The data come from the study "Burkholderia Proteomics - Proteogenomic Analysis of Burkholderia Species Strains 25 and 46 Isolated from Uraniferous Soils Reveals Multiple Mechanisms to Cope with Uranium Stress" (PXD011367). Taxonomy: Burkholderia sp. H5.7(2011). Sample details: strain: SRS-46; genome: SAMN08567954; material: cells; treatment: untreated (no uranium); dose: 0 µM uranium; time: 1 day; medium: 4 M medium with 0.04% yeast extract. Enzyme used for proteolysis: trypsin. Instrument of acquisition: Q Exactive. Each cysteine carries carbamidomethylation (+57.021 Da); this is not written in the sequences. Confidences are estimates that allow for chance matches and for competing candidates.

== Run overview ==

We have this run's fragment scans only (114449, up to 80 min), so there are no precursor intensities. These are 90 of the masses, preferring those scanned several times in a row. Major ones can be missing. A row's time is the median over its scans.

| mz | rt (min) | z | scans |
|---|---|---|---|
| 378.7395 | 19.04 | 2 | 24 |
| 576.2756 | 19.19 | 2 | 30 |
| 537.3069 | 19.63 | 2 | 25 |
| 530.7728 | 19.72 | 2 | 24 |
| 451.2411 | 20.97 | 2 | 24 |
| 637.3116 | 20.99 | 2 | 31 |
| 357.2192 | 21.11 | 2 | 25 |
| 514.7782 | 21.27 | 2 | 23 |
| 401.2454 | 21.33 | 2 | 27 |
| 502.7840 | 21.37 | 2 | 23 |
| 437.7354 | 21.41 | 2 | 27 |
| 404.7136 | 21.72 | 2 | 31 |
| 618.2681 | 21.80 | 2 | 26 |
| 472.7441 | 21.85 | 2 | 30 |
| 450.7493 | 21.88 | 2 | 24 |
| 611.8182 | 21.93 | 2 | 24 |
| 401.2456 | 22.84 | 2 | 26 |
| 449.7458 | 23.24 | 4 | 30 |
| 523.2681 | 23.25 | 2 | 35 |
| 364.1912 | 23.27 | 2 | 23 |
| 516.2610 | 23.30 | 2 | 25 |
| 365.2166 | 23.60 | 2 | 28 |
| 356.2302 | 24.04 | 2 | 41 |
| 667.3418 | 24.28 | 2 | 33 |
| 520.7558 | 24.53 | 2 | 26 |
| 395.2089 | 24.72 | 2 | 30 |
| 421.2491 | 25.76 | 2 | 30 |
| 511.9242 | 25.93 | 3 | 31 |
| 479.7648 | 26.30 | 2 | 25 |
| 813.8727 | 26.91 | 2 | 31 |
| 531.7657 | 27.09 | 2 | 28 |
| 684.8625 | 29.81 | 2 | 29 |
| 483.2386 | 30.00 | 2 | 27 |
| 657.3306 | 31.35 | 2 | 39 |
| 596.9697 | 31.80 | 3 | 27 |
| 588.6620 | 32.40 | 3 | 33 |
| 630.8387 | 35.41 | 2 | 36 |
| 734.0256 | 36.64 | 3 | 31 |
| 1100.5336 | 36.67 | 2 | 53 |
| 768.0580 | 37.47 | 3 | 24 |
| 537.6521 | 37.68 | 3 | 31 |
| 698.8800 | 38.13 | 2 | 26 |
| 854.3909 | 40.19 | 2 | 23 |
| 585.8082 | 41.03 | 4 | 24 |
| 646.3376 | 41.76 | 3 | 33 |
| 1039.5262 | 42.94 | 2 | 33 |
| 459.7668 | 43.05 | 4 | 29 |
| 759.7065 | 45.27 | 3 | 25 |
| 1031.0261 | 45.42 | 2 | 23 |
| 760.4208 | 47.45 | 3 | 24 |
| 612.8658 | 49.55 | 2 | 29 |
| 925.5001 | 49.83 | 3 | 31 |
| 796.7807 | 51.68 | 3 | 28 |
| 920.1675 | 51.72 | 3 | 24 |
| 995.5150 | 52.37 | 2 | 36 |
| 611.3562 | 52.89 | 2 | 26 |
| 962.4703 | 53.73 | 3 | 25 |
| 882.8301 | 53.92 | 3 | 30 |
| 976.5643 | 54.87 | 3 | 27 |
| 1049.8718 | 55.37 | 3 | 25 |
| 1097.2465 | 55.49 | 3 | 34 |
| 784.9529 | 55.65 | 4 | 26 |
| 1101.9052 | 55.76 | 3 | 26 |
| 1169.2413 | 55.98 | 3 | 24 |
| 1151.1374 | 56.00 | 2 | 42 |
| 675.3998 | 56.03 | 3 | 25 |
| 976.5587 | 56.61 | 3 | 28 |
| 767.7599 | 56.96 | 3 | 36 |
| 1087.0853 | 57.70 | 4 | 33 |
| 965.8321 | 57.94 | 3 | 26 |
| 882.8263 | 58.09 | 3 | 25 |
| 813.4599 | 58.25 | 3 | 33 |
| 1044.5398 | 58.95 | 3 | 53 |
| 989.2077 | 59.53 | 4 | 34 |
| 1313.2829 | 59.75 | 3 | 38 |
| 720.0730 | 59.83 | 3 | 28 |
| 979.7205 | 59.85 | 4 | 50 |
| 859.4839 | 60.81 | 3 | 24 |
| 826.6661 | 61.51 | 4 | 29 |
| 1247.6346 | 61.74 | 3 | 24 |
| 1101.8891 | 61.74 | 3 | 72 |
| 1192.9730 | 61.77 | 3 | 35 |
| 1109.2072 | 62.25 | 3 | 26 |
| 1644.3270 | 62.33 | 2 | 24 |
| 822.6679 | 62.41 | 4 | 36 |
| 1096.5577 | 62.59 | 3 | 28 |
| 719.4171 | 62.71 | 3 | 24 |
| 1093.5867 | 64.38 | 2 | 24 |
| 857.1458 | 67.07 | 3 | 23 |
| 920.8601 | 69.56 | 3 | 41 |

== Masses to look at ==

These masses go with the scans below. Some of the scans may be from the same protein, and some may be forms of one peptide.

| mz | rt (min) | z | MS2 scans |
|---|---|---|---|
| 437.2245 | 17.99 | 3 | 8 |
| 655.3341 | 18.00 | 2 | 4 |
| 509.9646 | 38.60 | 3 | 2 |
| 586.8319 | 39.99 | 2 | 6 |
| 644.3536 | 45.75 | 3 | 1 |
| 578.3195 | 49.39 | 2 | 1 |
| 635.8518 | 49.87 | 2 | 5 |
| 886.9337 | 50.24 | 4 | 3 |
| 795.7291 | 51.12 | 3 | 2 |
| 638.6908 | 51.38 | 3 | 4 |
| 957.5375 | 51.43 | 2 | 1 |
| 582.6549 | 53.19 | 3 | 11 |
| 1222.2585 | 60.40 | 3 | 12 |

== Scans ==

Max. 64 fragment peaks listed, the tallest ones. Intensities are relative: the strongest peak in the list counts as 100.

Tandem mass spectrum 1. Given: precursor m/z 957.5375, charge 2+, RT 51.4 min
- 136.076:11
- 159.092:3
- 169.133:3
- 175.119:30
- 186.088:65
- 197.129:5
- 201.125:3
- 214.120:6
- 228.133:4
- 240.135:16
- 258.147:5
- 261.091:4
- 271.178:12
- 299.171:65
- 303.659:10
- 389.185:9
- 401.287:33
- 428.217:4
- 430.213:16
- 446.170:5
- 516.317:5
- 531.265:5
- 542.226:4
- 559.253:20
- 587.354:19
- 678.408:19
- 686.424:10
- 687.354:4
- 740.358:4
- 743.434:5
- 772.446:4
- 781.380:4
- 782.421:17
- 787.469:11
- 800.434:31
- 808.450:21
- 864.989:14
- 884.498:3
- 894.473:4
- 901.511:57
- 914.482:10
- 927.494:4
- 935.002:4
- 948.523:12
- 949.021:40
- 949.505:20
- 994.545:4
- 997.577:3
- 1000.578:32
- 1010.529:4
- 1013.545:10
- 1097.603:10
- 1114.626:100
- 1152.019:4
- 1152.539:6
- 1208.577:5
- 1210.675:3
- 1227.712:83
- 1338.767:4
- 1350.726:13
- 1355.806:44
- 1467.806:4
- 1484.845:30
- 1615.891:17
Top candidate: ANIMEKLNVNTVADLLR (confidence 0.99)
From: Response regulator (styR, A0A095FFG9, Burkholderia cepacia)
Fragment assignments: 175.12 = y1; 186.09 = b2; 201.13 = internal TV; 214.12 = internal NV; 228.13 = internal NI; 240.14 = internal EK-H2O; 258.15 = internal EK; 261.09 = internal ME; 271.18 = a3; 299.17 = b3; 389.19 = internal MEK; 401.29 = y3; 430.21 = b4; 516.32 = y4; 542.23 = b5-NH3; 559.25 = b5; 587.35 = y5; 678.41 = y12^2+; 686.42 = y6; 687.35 = b6; 772.45 = a7; 782.42 = b7-H2O; 787.47 = y7; 800.43 = b7; 808.45 = y14^2+; 864.99 = y15^2+; 884.50 = y8-NH3; 901.51 = y8; 914.48 = b8; 948.52 = precursor-H2O^2+; 949.02 = precursor-NH3^2+; 1000.58 = y9; 1013.55 = b9; 1097.60 = y10-NH3; 1114.63 = y10; 1210.68 = y11-NH3; 1227.71 = y11; 1338.77 = y12-NH3; 1355.81 = y12; 1467.81 = y13-NH3; 1484.85 = y13; 1615.89 = y14

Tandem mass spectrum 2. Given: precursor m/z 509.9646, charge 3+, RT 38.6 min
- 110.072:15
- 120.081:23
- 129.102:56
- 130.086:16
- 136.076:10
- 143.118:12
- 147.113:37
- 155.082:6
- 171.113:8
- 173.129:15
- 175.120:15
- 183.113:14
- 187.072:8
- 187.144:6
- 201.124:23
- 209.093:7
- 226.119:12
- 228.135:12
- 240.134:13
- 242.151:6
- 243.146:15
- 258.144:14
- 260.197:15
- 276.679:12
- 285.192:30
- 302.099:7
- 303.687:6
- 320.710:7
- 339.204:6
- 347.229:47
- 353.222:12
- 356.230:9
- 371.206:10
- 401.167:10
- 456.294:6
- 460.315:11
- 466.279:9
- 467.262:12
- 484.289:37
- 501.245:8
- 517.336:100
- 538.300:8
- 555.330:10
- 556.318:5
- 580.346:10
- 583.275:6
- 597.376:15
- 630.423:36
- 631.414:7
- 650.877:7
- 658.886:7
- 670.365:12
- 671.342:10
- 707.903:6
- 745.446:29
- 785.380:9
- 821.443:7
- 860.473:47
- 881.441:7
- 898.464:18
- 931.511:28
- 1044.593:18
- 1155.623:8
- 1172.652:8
Top candidate: LNKQIADDLGISIK (confidence 0.99)
From: Response regulator (styR, A0A095FFG9, Burkholderia cepacia)
Fragment assignments: 129.10 = y1-H2O; 130.09 = y1-NH3; 143.12 = internal LG-CO; 147.11 = y1; 171.11 = internal LG; 173.13 = internal IS-CO; 183.11 = internal IS-H2O; 187.07 = internal AD; 201.12 = internal IS; 228.14 = b2; 240.13 = internal GIS-H2O; 242.15 = internal QI; 243.15 = internal NK; 258.14 = internal GIS; 260.20 = y2; 302.10 = internal ADD; 339.20 = b3-NH3; 347.23 = y3; 356.23 = b3; 371.21 = internal NKQ; 401.17 = internal DDLG; 456.29 = a4; 460.32 = y4; 466.28 = b4-H2O; 467.26 = b4-NH3; 484.29 = b4; 517.34 = y5; 580.35 = b5-NH3; 597.38 = b5; 630.42 = y6; 650.88 = y12^2+; 707.90 = y13^2+; 745.45 = y7; 860.47 = y8; 881.44 = b8-NH3; 898.46 = b8; 931.51 = y9; 1044.59 = y10; 1155.62 = y11-NH3; 1172.65 = y11

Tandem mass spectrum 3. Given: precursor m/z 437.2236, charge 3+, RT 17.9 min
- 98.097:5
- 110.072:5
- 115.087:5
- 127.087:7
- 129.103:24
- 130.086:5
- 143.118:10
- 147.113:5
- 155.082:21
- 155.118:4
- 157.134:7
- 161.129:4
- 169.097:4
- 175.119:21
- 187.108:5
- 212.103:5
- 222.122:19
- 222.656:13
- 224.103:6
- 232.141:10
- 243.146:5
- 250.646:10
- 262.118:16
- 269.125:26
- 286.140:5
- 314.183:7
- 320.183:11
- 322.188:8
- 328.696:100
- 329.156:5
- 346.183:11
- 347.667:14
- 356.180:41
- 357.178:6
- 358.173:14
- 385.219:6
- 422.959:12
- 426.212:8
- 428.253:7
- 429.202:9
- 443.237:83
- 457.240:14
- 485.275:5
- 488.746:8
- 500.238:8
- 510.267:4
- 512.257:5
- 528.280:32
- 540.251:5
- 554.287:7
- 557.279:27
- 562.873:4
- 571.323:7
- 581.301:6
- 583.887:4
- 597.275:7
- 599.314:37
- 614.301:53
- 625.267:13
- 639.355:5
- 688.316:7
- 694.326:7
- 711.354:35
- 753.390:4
Top candidate: GGKDVAAPGNPNGR (confidence 0.99)
From: Lipopolysaccharide export system protein LptA (lptA, A0A0J5WN96, Burkholderia cepacia)
Fragment assignments: 127.09 = internal PG-CO; 155.08 = internal PG; 169.10 = internal AP; 175.12 = y1; 212.10 = internal NP; 222.12 = y4^2+; 232.14 = y2; 243.15 = b3; 269.13 = internal PGN; 286.14 = internal DVA; 329.16 = y3-NH3; 346.18 = y3; 347.67 = y7-NH3^2+; 356.18 = y7^2+; 357.18 = internal DVAA; 358.17 = b4; 426.21 = y4-NH3; 443.24 = y4; 457.24 = b5; 510.27 = b6-H2O; 528.28 = b6; 540.25 = y5-NH3; 557.28 = y5; 571.32 = a7; 581.30 = b7-H2O; 597.28 = y6-NH3; 599.31 = b7; 614.30 = y6; 694.33 = y7-NH3; 711.35 = y7; 753.39 = b9

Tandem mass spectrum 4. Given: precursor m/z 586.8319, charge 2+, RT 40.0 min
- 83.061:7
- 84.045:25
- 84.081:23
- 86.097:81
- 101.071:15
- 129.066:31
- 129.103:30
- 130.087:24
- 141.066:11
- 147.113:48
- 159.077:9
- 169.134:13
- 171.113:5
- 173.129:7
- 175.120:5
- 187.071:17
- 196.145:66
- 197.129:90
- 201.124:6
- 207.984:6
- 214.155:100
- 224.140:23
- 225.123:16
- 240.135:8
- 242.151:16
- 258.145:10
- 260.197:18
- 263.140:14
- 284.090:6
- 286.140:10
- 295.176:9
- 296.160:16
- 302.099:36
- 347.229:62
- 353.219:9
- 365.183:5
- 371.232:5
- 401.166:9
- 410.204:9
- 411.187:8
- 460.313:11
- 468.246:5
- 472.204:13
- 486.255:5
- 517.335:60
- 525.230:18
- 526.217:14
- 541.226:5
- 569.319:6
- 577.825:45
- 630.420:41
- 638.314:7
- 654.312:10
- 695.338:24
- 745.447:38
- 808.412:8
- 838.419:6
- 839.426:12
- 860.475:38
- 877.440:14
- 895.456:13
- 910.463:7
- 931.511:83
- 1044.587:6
Against scan 2, the neutral mass is about 355.22 Da lighter. The peaks in common include that scan's y3, y4, y5, y6, y7, y8, y9 and y10. Moved by the same mass: that scan's b5 to 242.15 (b2 here).
Top candidate: QIADDLGISIK (confidence 0.99)
From: Response regulator (styR, A0A095FFG9, Burkholderia cepacia)
Fragment assignments: 84.05 = Q-NH3 immonium; 84.08 = K-NH3 immonium; 86.10 = L/I immonium; 101.07 = a1; 129.10 = y1-H2O; 130.09 = y1-NH3; 147.11 = y1; 159.08 = internal AD-CO; 171.11 = internal LG; 173.13 = internal IS-CO; 187.07 = internal AD; 201.12 = internal IS; 214.16 = a2; 224.14 = b2-H2O; 225.12 = b2-NH3; 240.14 = internal GIS-H2O; 242.15 = b2; 258.15 = internal GIS; 260.20 = y2; 286.14 = internal DLG; 295.18 = b3-H2O; 296.16 = b3-NH3; 302.10 = internal ADD; 347.23 = y3; 371.23 = internal LGIS; 401.17 = internal DDLG; 410.20 = b4-H2O; 411.19 = b4-NH3; 460.31 = y4; 517.34 = y5; 525.23 = b5-H2O; 526.22 = b5-NH3; 577.83 = precursor-H2O^2+; 630.42 = y6; 638.31 = b6-H2O; 695.34 = b7-H2O; 745.45 = y7; 860.48 = y8; 895.46 = b9-H2O; 931.51 = y9; 1044.59 = y10

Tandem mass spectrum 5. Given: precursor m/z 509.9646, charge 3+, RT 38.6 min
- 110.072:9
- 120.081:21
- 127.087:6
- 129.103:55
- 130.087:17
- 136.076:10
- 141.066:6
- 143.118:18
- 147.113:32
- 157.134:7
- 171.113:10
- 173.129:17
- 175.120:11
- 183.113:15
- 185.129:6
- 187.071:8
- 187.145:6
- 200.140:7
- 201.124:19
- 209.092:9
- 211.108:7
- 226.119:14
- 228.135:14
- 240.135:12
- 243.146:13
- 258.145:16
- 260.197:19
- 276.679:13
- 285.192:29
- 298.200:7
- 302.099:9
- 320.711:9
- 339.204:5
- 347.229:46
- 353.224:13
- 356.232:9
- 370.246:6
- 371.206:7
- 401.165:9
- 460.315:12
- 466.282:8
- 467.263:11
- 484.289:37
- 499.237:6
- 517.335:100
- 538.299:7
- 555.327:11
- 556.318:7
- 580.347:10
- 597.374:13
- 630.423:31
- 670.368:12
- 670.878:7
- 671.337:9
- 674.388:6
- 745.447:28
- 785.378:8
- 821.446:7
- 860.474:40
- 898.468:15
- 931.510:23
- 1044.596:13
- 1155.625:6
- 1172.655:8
The same precursor as scan 2 and at about the same time. Shared peaks include scan 2's y4, y5, y6, y7, y8, y9, y10 and y11.
Top candidate: LNKQIADDLGISIK (confidence 0.99)
From: Response regulator (styR, A0A095FFG9, Burkholderia cepacia)
Fragment assignments: 129.10 = y1-H2O; 130.09 = y1-NH3; 143.12 = internal LG-CO; 147.11 = y1; 157.13 = internal IA-CO; 171.11 = internal LG; 173.13 = internal IS-CO; 183.11 = internal IS-H2O; 185.13 = internal IA; 187.07 = internal AD; 200.14 = a2; 201.12 = internal IS; 211.11 = b2-NH3; 228.14 = b2; 240.14 = internal GIS-H2O; 243.15 = internal NK; 258.15 = internal GIS; 260.20 = y2; 302.10 = internal ADD; 339.20 = b3-NH3; 347.23 = y3; 356.23 = b3; 370.25 = internal KQI; 371.21 = internal NKQ; 401.17 = internal DDLG; 460.32 = y4; 466.28 = b4-H2O; 467.26 = b4-NH3; 484.29 = b4; 517.34 = y5; 580.35 = b5-NH3; 597.37 = b5; 630.42 = y6; 745.45 = y7; 860.47 = y8; 898.47 = b8; 931.51 = y9; 1044.60 = y10; 1155.63 = y11-NH3; 1172.66 = y11

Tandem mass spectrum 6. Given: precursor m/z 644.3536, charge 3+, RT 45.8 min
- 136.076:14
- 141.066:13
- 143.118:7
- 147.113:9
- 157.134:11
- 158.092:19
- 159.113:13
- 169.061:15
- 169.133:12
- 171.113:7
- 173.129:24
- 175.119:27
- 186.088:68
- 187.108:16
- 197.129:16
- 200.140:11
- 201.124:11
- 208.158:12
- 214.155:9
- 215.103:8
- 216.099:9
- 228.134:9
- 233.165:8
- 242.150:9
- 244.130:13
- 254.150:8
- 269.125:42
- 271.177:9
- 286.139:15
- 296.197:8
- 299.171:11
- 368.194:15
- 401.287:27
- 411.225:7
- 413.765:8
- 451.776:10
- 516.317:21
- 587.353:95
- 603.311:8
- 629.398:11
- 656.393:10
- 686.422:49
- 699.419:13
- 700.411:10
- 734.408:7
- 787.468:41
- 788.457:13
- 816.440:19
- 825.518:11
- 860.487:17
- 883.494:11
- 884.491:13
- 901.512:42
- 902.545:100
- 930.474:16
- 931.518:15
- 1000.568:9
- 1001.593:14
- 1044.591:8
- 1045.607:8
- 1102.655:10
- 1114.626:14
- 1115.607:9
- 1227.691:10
Top candidate: ANIM(ox)EKLNVNTVADLLR with an M+1 precursor (confidence 0.99)
From: Response regulator (styR, A0A095FFG9, Burkholderia cepacia)
Fragment assignments: 143.12 = internal VA-CO; 158.09 = a2; 169.06 = b2-NH3; 171.11 = internal VA; 173.13 = internal TV-CO; 175.12 = y1; 186.09 = b2; 200.14 = internal NI-CO; 201.12 = internal TV; 216.10 = internal NT; 228.13 = internal NI; 271.18 = a3; 286.14 = internal VAD; 299.17 = b3; 401.29 = y3; 516.32 = y4; 587.35 = y5; 686.42 = y6; 734.41 = y13-NH3^2+; 787.47 = y7; 816.44 = b7; 883.49 = y8-H2O; 884.49 = y8-NH3; 901.51 = y8; 930.47 = b8; 1114.63 = y10

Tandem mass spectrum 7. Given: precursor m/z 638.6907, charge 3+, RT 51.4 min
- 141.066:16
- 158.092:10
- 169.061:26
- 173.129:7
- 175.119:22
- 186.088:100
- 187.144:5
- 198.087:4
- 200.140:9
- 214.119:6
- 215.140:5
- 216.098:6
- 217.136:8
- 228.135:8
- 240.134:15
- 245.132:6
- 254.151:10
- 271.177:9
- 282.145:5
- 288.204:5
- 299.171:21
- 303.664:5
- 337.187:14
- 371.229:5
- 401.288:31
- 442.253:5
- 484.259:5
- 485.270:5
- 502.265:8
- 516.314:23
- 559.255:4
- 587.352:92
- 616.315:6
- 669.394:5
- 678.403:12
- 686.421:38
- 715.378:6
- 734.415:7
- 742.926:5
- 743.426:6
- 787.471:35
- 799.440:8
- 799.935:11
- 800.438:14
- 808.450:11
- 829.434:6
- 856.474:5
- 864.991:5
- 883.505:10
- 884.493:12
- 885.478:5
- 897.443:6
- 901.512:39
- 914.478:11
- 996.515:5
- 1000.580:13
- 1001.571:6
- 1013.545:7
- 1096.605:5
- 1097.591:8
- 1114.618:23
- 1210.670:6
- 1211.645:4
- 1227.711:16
The same neutral mass as scan 1, in a different charge state and at about the same time. Shared peaks include scan 1's y7, y8, y9, y10, y11, y12^2+, y14^2+ and y15^2+.
Top candidate: ANIMEKLNVNTVADLLR (confidence 0.99)
From: Response regulator (styR, A0A095FFG9, Burkholderia cepacia)
Fragment assignments: 158.09 = a2; 169.06 = b2-NH3; 175.12 = y1; 186.09 = b2; 198.09 = internal NT-H2O; 200.14 = internal NI-CO; 214.12 = internal NV; 216.10 = internal NT; 217.14 = internal IM-CO; 228.14 = internal NI; 245.13 = internal IM; 271.18 = a3; 282.15 = b3-NH3; 288.20 = y2; 299.17 = b3; 371.23 = internal EKL; 401.29 = y3; 442.25 = y8-H2O^2+; 485.27 = internal EKLN; 516.31 = y4; 559.26 = b5; 587.35 = y5; 669.39 = y6-NH3; 678.40 = y12^2+; 686.42 = y6; 734.42 = y13-NH3^2+; 742.93 = y13^2+; 743.43 = y13^2+ isotope; 787.47 = y7; 799.44 = y14-H2O^2+; 799.94 = y14-NH3^2+; 800.44 = b7; 808.45 = y14^2+; 856.47 = y15-NH3^2+; 864.99 = y15^2+; 883.51 = y8-H2O; 884.49 = y8-NH3; 897.44 = b8-NH3; 901.51 = y8; 914.48 = b8; 996.52 = b9-NH3; 1000.58 = y9; 1013.55 = b9; 1096.61 = y10-H2O; 1097.59 = y10-NH3; 1114.62 = y10; 1227.71 = y11

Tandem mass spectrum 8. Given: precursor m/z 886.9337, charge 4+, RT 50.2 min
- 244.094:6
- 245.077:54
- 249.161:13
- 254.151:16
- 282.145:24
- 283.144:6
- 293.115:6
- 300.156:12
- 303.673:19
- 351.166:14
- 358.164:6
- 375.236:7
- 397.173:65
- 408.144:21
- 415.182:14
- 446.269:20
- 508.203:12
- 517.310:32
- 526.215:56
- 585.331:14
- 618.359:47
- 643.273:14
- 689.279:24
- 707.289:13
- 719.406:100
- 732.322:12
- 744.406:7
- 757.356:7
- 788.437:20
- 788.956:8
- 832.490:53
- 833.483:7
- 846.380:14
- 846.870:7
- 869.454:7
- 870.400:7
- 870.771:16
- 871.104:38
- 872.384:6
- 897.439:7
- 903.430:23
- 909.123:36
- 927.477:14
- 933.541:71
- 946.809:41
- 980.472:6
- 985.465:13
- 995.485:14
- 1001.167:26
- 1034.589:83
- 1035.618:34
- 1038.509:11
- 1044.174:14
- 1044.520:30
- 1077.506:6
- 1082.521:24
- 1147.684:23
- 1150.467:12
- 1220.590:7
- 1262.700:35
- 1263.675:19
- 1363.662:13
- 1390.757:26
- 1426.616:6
Top candidate: EGLDEYIDGDAERIDYDGKQDLTTLTTAATVR (confidence 0.99)
From: Lipopolysaccharide export system protein LptA (lptA, A0A0J5WN96, Burkholderia cepacia)
Fragment assignments: 244.09 = internal QD; 245.08 = internal DE; 282.15 = b3-H2O; 293.12 = internal EY; 300.16 = b3; 358.16 = internal LDE; 375.24 = y3; 397.17 = b4-H2O; 408.14 = internal DEY; 415.18 = b4; 446.27 = y4; 517.31 = y5; 526.22 = b5-H2O; 618.36 = y6; 689.28 = b6-H2O; 707.29 = b6; 719.41 = y7; 732.32 = b13^2+; 788.44 = y15^2+; 832.49 = y8; 846.38 = b15^2+; 870.77 = y24^3+; 871.10 = y24^3+ isotope; 909.12 = y25^3+; 927.48 = y17^2+; 933.54 = y9; 946.81 = y26^3+; 1001.17 = y27^3+; 1034.59 = y10; 1044.17 = y28^3+; 1082.52 = y29^3+; 1147.68 = y11; 1262.70 = y12; 1390.76 = y13

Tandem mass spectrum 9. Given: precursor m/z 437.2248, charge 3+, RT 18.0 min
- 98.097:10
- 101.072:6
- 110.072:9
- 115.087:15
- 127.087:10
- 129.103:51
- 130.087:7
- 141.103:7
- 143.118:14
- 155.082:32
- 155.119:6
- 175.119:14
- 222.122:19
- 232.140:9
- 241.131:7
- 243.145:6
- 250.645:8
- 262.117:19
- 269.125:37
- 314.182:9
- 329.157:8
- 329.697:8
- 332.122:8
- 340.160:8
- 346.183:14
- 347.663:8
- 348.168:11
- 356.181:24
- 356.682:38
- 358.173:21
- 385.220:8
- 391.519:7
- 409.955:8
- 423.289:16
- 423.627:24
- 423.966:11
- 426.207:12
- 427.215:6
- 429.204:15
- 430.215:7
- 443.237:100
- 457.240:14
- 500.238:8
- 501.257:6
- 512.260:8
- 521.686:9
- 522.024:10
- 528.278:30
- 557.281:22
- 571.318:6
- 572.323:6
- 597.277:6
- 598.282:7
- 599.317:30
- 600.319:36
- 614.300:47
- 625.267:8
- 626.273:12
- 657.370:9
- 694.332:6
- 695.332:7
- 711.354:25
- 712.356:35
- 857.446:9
Same precursor as scan 3 and at about the same time. Shared peaks include scan 3's y2, y3, y4, y4^2+, y5, y6, y7 and y7^2+.
Top candidate: GGKDVAAPGNPNGR (confidence 0.99)
From: Lipopolysaccharide export system protein LptA (lptA, A0A0J5WN96, Burkholderia cepacia)
Fragment assignments: 127.09 = internal PG-CO; 155.08 = internal PG; 175.12 = y1; 222.12 = y4^2+; 232.14 = y2; 243.15 = b3; 269.13 = internal PGN; 329.16 = y3-NH3; 340.16 = b4-H2O; 346.18 = y3; 347.66 = y7-NH3^2+; 356.18 = y7^2+; 358.17 = b4; 426.21 = y4-NH3; 427.22 = y9^2+; 443.24 = y4; 457.24 = b5; 528.28 = b6; 557.28 = y5; 571.32 = a7; 597.28 = y6-NH3; 599.32 = b7; 614.30 = y6; 694.33 = y7-NH3; 711.35 = y7

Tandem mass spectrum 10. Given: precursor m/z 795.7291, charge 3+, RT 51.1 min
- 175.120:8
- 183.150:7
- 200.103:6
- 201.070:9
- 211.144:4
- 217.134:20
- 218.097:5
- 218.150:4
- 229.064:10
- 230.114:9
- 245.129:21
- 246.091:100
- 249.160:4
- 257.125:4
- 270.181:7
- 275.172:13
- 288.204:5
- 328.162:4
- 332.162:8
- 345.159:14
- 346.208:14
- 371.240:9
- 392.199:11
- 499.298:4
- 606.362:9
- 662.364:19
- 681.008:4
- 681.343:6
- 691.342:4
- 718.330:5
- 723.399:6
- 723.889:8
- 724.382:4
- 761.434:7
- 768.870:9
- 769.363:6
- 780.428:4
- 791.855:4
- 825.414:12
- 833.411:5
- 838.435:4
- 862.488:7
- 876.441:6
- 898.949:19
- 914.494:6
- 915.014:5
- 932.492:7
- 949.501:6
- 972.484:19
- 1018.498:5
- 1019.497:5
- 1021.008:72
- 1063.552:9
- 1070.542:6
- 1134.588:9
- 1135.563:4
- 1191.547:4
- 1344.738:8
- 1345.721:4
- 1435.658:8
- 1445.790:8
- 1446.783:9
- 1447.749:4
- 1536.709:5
Top candidate: MNVPFFLADETRNEDFLAGAK (confidence 0.99)
From: Phosphoserine aminotransferase (serC, A0AA88Z6C5, Burkholderia cepacia)
Fragment assignments: 200.10 = internal AGA; 217.13 = internal PF-CO; 218.10 = a2; 218.15 = y2; 229.06 = b2-NH3; 245.13 = internal PF; 246.09 = b2; 275.17 = y3; 345.16 = b3; 346.21 = y4; 392.20 = internal PFF; 606.36 = y6; 681.01 = y18^3+; 681.34 = y18^3+ isotope; 691.34 = internal PFFLAD; 718.33 = b6-H2O; 768.87 = y14^2+; 825.41 = y15^2+; 833.41 = y8-NH3; 898.95 = y16^2+; 972.48 = y17^2+; 1021.01 = y18^2+; 1070.54 = y19^2+

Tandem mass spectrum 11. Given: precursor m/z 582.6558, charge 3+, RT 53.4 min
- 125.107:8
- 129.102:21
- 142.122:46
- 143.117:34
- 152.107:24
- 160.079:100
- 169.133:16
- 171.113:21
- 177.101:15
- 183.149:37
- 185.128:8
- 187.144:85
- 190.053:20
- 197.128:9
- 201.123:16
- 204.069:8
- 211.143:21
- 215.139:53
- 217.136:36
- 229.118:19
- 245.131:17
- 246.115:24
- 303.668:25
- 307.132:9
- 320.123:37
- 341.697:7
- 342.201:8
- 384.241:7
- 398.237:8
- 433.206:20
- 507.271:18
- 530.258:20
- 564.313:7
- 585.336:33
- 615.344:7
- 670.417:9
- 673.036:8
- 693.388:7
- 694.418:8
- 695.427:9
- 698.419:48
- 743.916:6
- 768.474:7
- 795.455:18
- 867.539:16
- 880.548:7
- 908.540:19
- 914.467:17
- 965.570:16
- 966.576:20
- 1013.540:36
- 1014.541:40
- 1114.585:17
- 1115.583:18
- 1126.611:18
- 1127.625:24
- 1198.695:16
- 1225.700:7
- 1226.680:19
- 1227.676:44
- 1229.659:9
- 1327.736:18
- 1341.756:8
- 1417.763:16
Top candidate: no peptide assigned

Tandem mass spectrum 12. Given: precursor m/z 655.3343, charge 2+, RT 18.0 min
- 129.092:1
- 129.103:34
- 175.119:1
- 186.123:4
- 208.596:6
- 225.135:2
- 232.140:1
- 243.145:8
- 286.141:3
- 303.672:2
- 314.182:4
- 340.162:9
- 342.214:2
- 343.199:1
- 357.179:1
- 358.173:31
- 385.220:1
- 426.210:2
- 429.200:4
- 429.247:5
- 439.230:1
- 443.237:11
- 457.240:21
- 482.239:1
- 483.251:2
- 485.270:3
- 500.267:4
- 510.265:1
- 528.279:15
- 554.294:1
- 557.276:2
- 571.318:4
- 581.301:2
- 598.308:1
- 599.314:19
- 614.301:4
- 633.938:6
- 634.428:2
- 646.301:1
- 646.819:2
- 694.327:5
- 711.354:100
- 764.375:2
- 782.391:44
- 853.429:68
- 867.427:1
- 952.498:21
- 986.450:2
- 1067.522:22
The same neutral mass as scan 9, at another charge and at about the same time. Shared peaks include scan 9's b6, b7, y1, y2, y4, y5, y6 and y7.
Top candidate: GGKDVAAPGNPNGR (confidence 0.99)
From: Lipopolysaccharide export system protein LptA (lptA, A0A0J5WN96, Burkholderia cepacia)
Fragment assignments: 175.12 = y1; 186.12 = internal GK; 225.14 = b3-H2O; 232.14 = y2; 243.15 = b3; 286.14 = internal DVA; 340.16 = b4-H2O; 343.20 = internal KDV; 357.18 = internal DVAA; 358.17 = b4; 426.21 = y4-NH3; 429.25 = a5; 439.23 = b5-H2O; 443.24 = y4; 457.24 = b5; 510.27 = b6-H2O; 528.28 = b6; 557.28 = y5; 571.32 = a7; 581.30 = b7-H2O; 598.31 = y12^2+; 599.31 = b7; 614.30 = y6; 646.82 = precursor-NH3^2+; 694.33 = y7-NH3; 711.35 = y7; 782.39 = y8; 853.43 = y9; 867.43 = b10; 952.50 = y10; 1067.52 = y11

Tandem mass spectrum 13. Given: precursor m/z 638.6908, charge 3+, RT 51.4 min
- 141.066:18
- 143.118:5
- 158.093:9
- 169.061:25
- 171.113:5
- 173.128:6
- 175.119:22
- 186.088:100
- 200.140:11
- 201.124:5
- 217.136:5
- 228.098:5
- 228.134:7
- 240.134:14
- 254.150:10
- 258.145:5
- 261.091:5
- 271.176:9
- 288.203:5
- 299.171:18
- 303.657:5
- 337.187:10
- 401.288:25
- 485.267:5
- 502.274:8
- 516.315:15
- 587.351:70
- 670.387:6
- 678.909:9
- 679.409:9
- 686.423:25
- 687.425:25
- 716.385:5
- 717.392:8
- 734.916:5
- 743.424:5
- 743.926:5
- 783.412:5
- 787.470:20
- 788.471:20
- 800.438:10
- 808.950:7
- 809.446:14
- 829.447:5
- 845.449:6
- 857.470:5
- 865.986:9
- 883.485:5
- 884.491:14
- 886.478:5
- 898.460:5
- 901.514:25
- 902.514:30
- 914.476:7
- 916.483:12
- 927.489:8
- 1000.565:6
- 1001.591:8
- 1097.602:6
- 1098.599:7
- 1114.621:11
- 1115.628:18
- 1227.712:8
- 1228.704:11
The same precursor as scan 7 and at about the same time. Recurring here: scan 7's y3, y4, y5, y6, y7, y8, y10 and y11.
Top candidate: ANIMEKLNVNTVADLLR (confidence 0.99)
From: Response regulator (styR, A0A095FFG9, Burkholderia cepacia)
Fragment assignments: 143.12 = internal VA-CO; 158.09 = a2; 169.06 = b2-NH3; 171.11 = internal VA; 173.13 = internal TV-CO; 175.12 = y1; 186.09 = b2; 200.14 = internal NI-CO; 201.12 = internal TV; 228.13 = internal NI; 240.13 = internal EK-H2O; 258.15 = internal EK; 261.09 = internal ME; 271.18 = a3; 288.20 = y2; 299.17 = b3; 401.29 = y3; 502.27 = internal IMEK; 516.32 = y4; 587.35 = y5; 686.42 = y6; 783.41 = b7-NH3; 787.47 = y7; 788.47 = y7 isotope; 800.44 = b7; 884.49 = y8-NH3; 886.48 = a8; 901.51 = y8; 914.48 = b8; 1097.60 = y10-NH3; 1098.60 = y10-NH3 isotope; 1114.62 = y10; 1227.71 = y11

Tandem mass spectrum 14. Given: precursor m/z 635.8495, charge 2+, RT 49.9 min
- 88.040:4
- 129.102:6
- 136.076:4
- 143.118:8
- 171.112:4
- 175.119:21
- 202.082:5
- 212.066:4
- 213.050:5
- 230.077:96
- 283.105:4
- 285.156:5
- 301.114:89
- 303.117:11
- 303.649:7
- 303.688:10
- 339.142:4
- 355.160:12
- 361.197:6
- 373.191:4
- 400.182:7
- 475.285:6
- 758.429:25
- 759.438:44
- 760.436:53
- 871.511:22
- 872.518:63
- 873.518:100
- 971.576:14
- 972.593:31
Top candidate: no confident match

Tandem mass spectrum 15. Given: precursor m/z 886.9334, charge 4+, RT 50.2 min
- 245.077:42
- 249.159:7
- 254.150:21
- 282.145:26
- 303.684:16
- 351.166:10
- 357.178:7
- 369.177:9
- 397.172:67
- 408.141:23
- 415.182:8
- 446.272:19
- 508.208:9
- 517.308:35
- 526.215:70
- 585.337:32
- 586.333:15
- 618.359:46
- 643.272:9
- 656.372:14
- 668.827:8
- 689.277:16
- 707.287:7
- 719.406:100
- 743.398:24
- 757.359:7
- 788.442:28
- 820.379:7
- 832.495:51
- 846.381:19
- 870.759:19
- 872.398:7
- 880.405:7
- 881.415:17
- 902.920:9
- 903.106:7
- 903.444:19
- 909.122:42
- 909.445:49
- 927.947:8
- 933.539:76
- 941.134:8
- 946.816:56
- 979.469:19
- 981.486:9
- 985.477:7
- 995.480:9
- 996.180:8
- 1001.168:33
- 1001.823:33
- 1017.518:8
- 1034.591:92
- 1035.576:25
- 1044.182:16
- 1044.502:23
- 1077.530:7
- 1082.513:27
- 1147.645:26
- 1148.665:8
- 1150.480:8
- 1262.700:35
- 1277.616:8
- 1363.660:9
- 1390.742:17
The same precursor as scan 8 and at about the same time. The peaks in common include scan 8's y13, y15^2+, y24^3+, y25^3+, y26^3+, y27^3+, y28^3+ and y29^3+.
Top candidate: EGLDEYIDGDAERIDYDGKQDLTTLTTAATVR (confidence 0.99)
From: Lipopolysaccharide export system protein LptA (lptA, A0A0J5WN96, Burkholderia cepacia)
Fragment assignments: 245.08 = internal DE; 282.15 = b3-H2O; 357.18 = internal QDL; 397.17 = b4-H2O; 408.14 = internal DEY; 415.18 = b4; 446.27 = y4; 517.31 = y5; 526.22 = b5-H2O; 618.36 = y6; 689.28 = b6-H2O; 707.29 = b6; 719.41 = y7; 788.44 = y15^2+; 820.38 = b7; 832.50 = y8; 846.38 = b15^2+; 870.76 = y24^3+; 909.12 = y25^3+; 933.54 = y9; 946.82 = y26^3+; 1001.17 = y27^3+; 1034.59 = y10; 1044.18 = y28^3+; 1082.51 = y29^3+; 1262.70 = y12; 1390.74 = y13

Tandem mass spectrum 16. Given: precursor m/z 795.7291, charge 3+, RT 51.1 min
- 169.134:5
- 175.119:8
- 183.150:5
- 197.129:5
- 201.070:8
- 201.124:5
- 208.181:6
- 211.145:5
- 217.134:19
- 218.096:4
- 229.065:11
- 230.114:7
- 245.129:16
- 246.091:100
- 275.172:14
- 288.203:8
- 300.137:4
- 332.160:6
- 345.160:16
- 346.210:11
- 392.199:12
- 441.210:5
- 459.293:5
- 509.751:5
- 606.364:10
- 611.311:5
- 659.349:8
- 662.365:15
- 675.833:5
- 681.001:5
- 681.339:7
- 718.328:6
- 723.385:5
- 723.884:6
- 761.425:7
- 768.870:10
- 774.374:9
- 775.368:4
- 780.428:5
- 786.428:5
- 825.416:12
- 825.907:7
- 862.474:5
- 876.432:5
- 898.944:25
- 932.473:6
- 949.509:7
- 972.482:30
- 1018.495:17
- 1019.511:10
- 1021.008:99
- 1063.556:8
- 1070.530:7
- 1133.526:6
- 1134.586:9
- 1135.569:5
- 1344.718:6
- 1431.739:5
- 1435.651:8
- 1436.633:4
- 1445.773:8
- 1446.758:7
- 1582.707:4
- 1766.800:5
Same precursor as scan 10 and at about the same time. Shared peaks include that scan's y4, y6, y14^2+, y15^2+, y16^2+, y17^2+, y18^2+ and y19^2+.
Top candidate: MNVPFFLADETRNEDFLAGAK (confidence 0.99)
From: Phosphoserine aminotransferase (serC, A0AA88Z6C5, Burkholderia cepacia)
Fragment assignments: 169.13 = internal VP-CO; 197.13 = internal VP; 201.12 = y2-NH3; 217.13 = internal PF-CO; 218.10 = a2; 229.07 = b2-NH3; 245.13 = internal PF; 246.09 = b2; 275.17 = y3; 345.16 = b3; 346.21 = y4; 392.20 = internal PFF; 459.29 = y5; 606.36 = y6; 611.31 = y11^2+; 675.83 = y12^2+; 768.87 = y14^2+; 825.42 = y15^2+; 898.94 = y16^2+; 972.48 = y17^2+; 1021.01 = y18^2+; 1070.53 = y19^2+

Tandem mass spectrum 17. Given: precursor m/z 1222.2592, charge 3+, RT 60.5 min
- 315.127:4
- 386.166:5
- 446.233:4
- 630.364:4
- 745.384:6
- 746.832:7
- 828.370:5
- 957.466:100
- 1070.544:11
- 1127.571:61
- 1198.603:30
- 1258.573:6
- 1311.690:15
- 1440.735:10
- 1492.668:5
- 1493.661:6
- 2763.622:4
Top candidate: unknown

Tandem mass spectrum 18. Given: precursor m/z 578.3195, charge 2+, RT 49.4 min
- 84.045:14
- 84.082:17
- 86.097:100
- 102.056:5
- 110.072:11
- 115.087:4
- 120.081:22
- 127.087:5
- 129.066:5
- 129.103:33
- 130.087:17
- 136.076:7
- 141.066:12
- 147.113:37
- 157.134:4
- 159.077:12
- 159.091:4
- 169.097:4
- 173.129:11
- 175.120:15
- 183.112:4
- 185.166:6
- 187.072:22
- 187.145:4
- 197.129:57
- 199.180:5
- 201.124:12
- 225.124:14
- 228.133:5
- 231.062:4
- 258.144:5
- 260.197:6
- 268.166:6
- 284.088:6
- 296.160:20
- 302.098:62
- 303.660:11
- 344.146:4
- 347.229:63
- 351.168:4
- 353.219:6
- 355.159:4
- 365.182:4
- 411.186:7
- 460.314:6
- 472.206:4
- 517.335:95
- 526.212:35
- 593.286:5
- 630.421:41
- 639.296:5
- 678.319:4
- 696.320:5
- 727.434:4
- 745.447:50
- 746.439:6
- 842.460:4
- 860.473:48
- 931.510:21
Relative to scan 4, this peptide measures about 17.02 Da lighter. The peaks in common include scan 4's y2, y3, y4, y5, y6, y7, y8 and y9. Moved by the same mass: that scan's b2 to 225.12.
Top candidate: (pyro)-QIADDLGISIK (confidence 0.99)
From: Response regulator (styR, A0A095FFG9, Burkholderia cepacia)
Fragment assignments: 84.05 = a1; 84.08 = K-NH3 immonium; 86.10 = L/I immonium; 129.10 = y1-H2O; 130.09 = y1-NH3; 147.11 = y1; 159.08 = internal AD-CO; 173.13 = internal IS-CO; 183.11 = internal IS-H2O; 187.07 = internal AD; 197.13 = a2; 201.12 = internal IS; 225.12 = b2; 231.06 = internal DD; 258.14 = internal GIS; 260.20 = y2; 268.17 = a3; 296.16 = b3; 302.10 = internal ADD; 344.15 = internal DDL; 347.23 = y3; 411.19 = b4; 460.31 = y4; 517.34 = y5; 526.21 = b5; 630.42 = y6; 639.30 = b6; 696.32 = b7; 727.43 = y7-H2O; 745.45 = y7; 842.46 = y8-H2O; 860.47 = y8; 931.51 = y9

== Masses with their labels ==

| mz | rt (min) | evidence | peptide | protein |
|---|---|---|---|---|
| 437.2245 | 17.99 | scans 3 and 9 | GGKDVAAPGNPNGR | lptA |
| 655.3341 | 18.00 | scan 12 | GGKDVAAPGNPNGR | lptA |
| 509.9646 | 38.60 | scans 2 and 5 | LNKQIADDLGISIK | styR |
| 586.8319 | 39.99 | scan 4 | QIADDLGISIK | styR |
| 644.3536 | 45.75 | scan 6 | ANIM(ox)EKLNVNTVADLLR with an M+1 precursor | styR |
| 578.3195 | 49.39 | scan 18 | (pyro)-QIADDLGISIK | styR |
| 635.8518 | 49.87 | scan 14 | unknown | - |
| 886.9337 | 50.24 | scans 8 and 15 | EGLDEYIDGDAERIDYDGKQDLTTLTTAATVR | lptA |
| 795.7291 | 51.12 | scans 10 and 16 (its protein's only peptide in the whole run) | MNVPFFLADETRNEDFLAGAK | serC (rests on one peptide) |
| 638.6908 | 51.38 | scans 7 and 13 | ANIMEKLNVNTVADLLR | styR |
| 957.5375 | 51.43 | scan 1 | ANIMEKLNVNTVADLLR | styR |
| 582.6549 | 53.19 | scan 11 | unknown | - |
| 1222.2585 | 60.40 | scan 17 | unknown | - |

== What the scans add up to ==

- Scans 1, 2, 4, 5, 6, 7, 13 and 18: 3 peptides of Response regulator (styR, A0A095FFG9, Burkholderia cepacia). These scans cover residues 168-181 and 188-204 of its 212 residues.
- Scans 3, 8, 9, 12 and 15: 2 peptides of Lipopolysaccharide export system protein LptA (lptA, A0A0J5WN96, Burkholderia cepacia). These scans cover residues 113-144 and 174-187 of its 221 residues.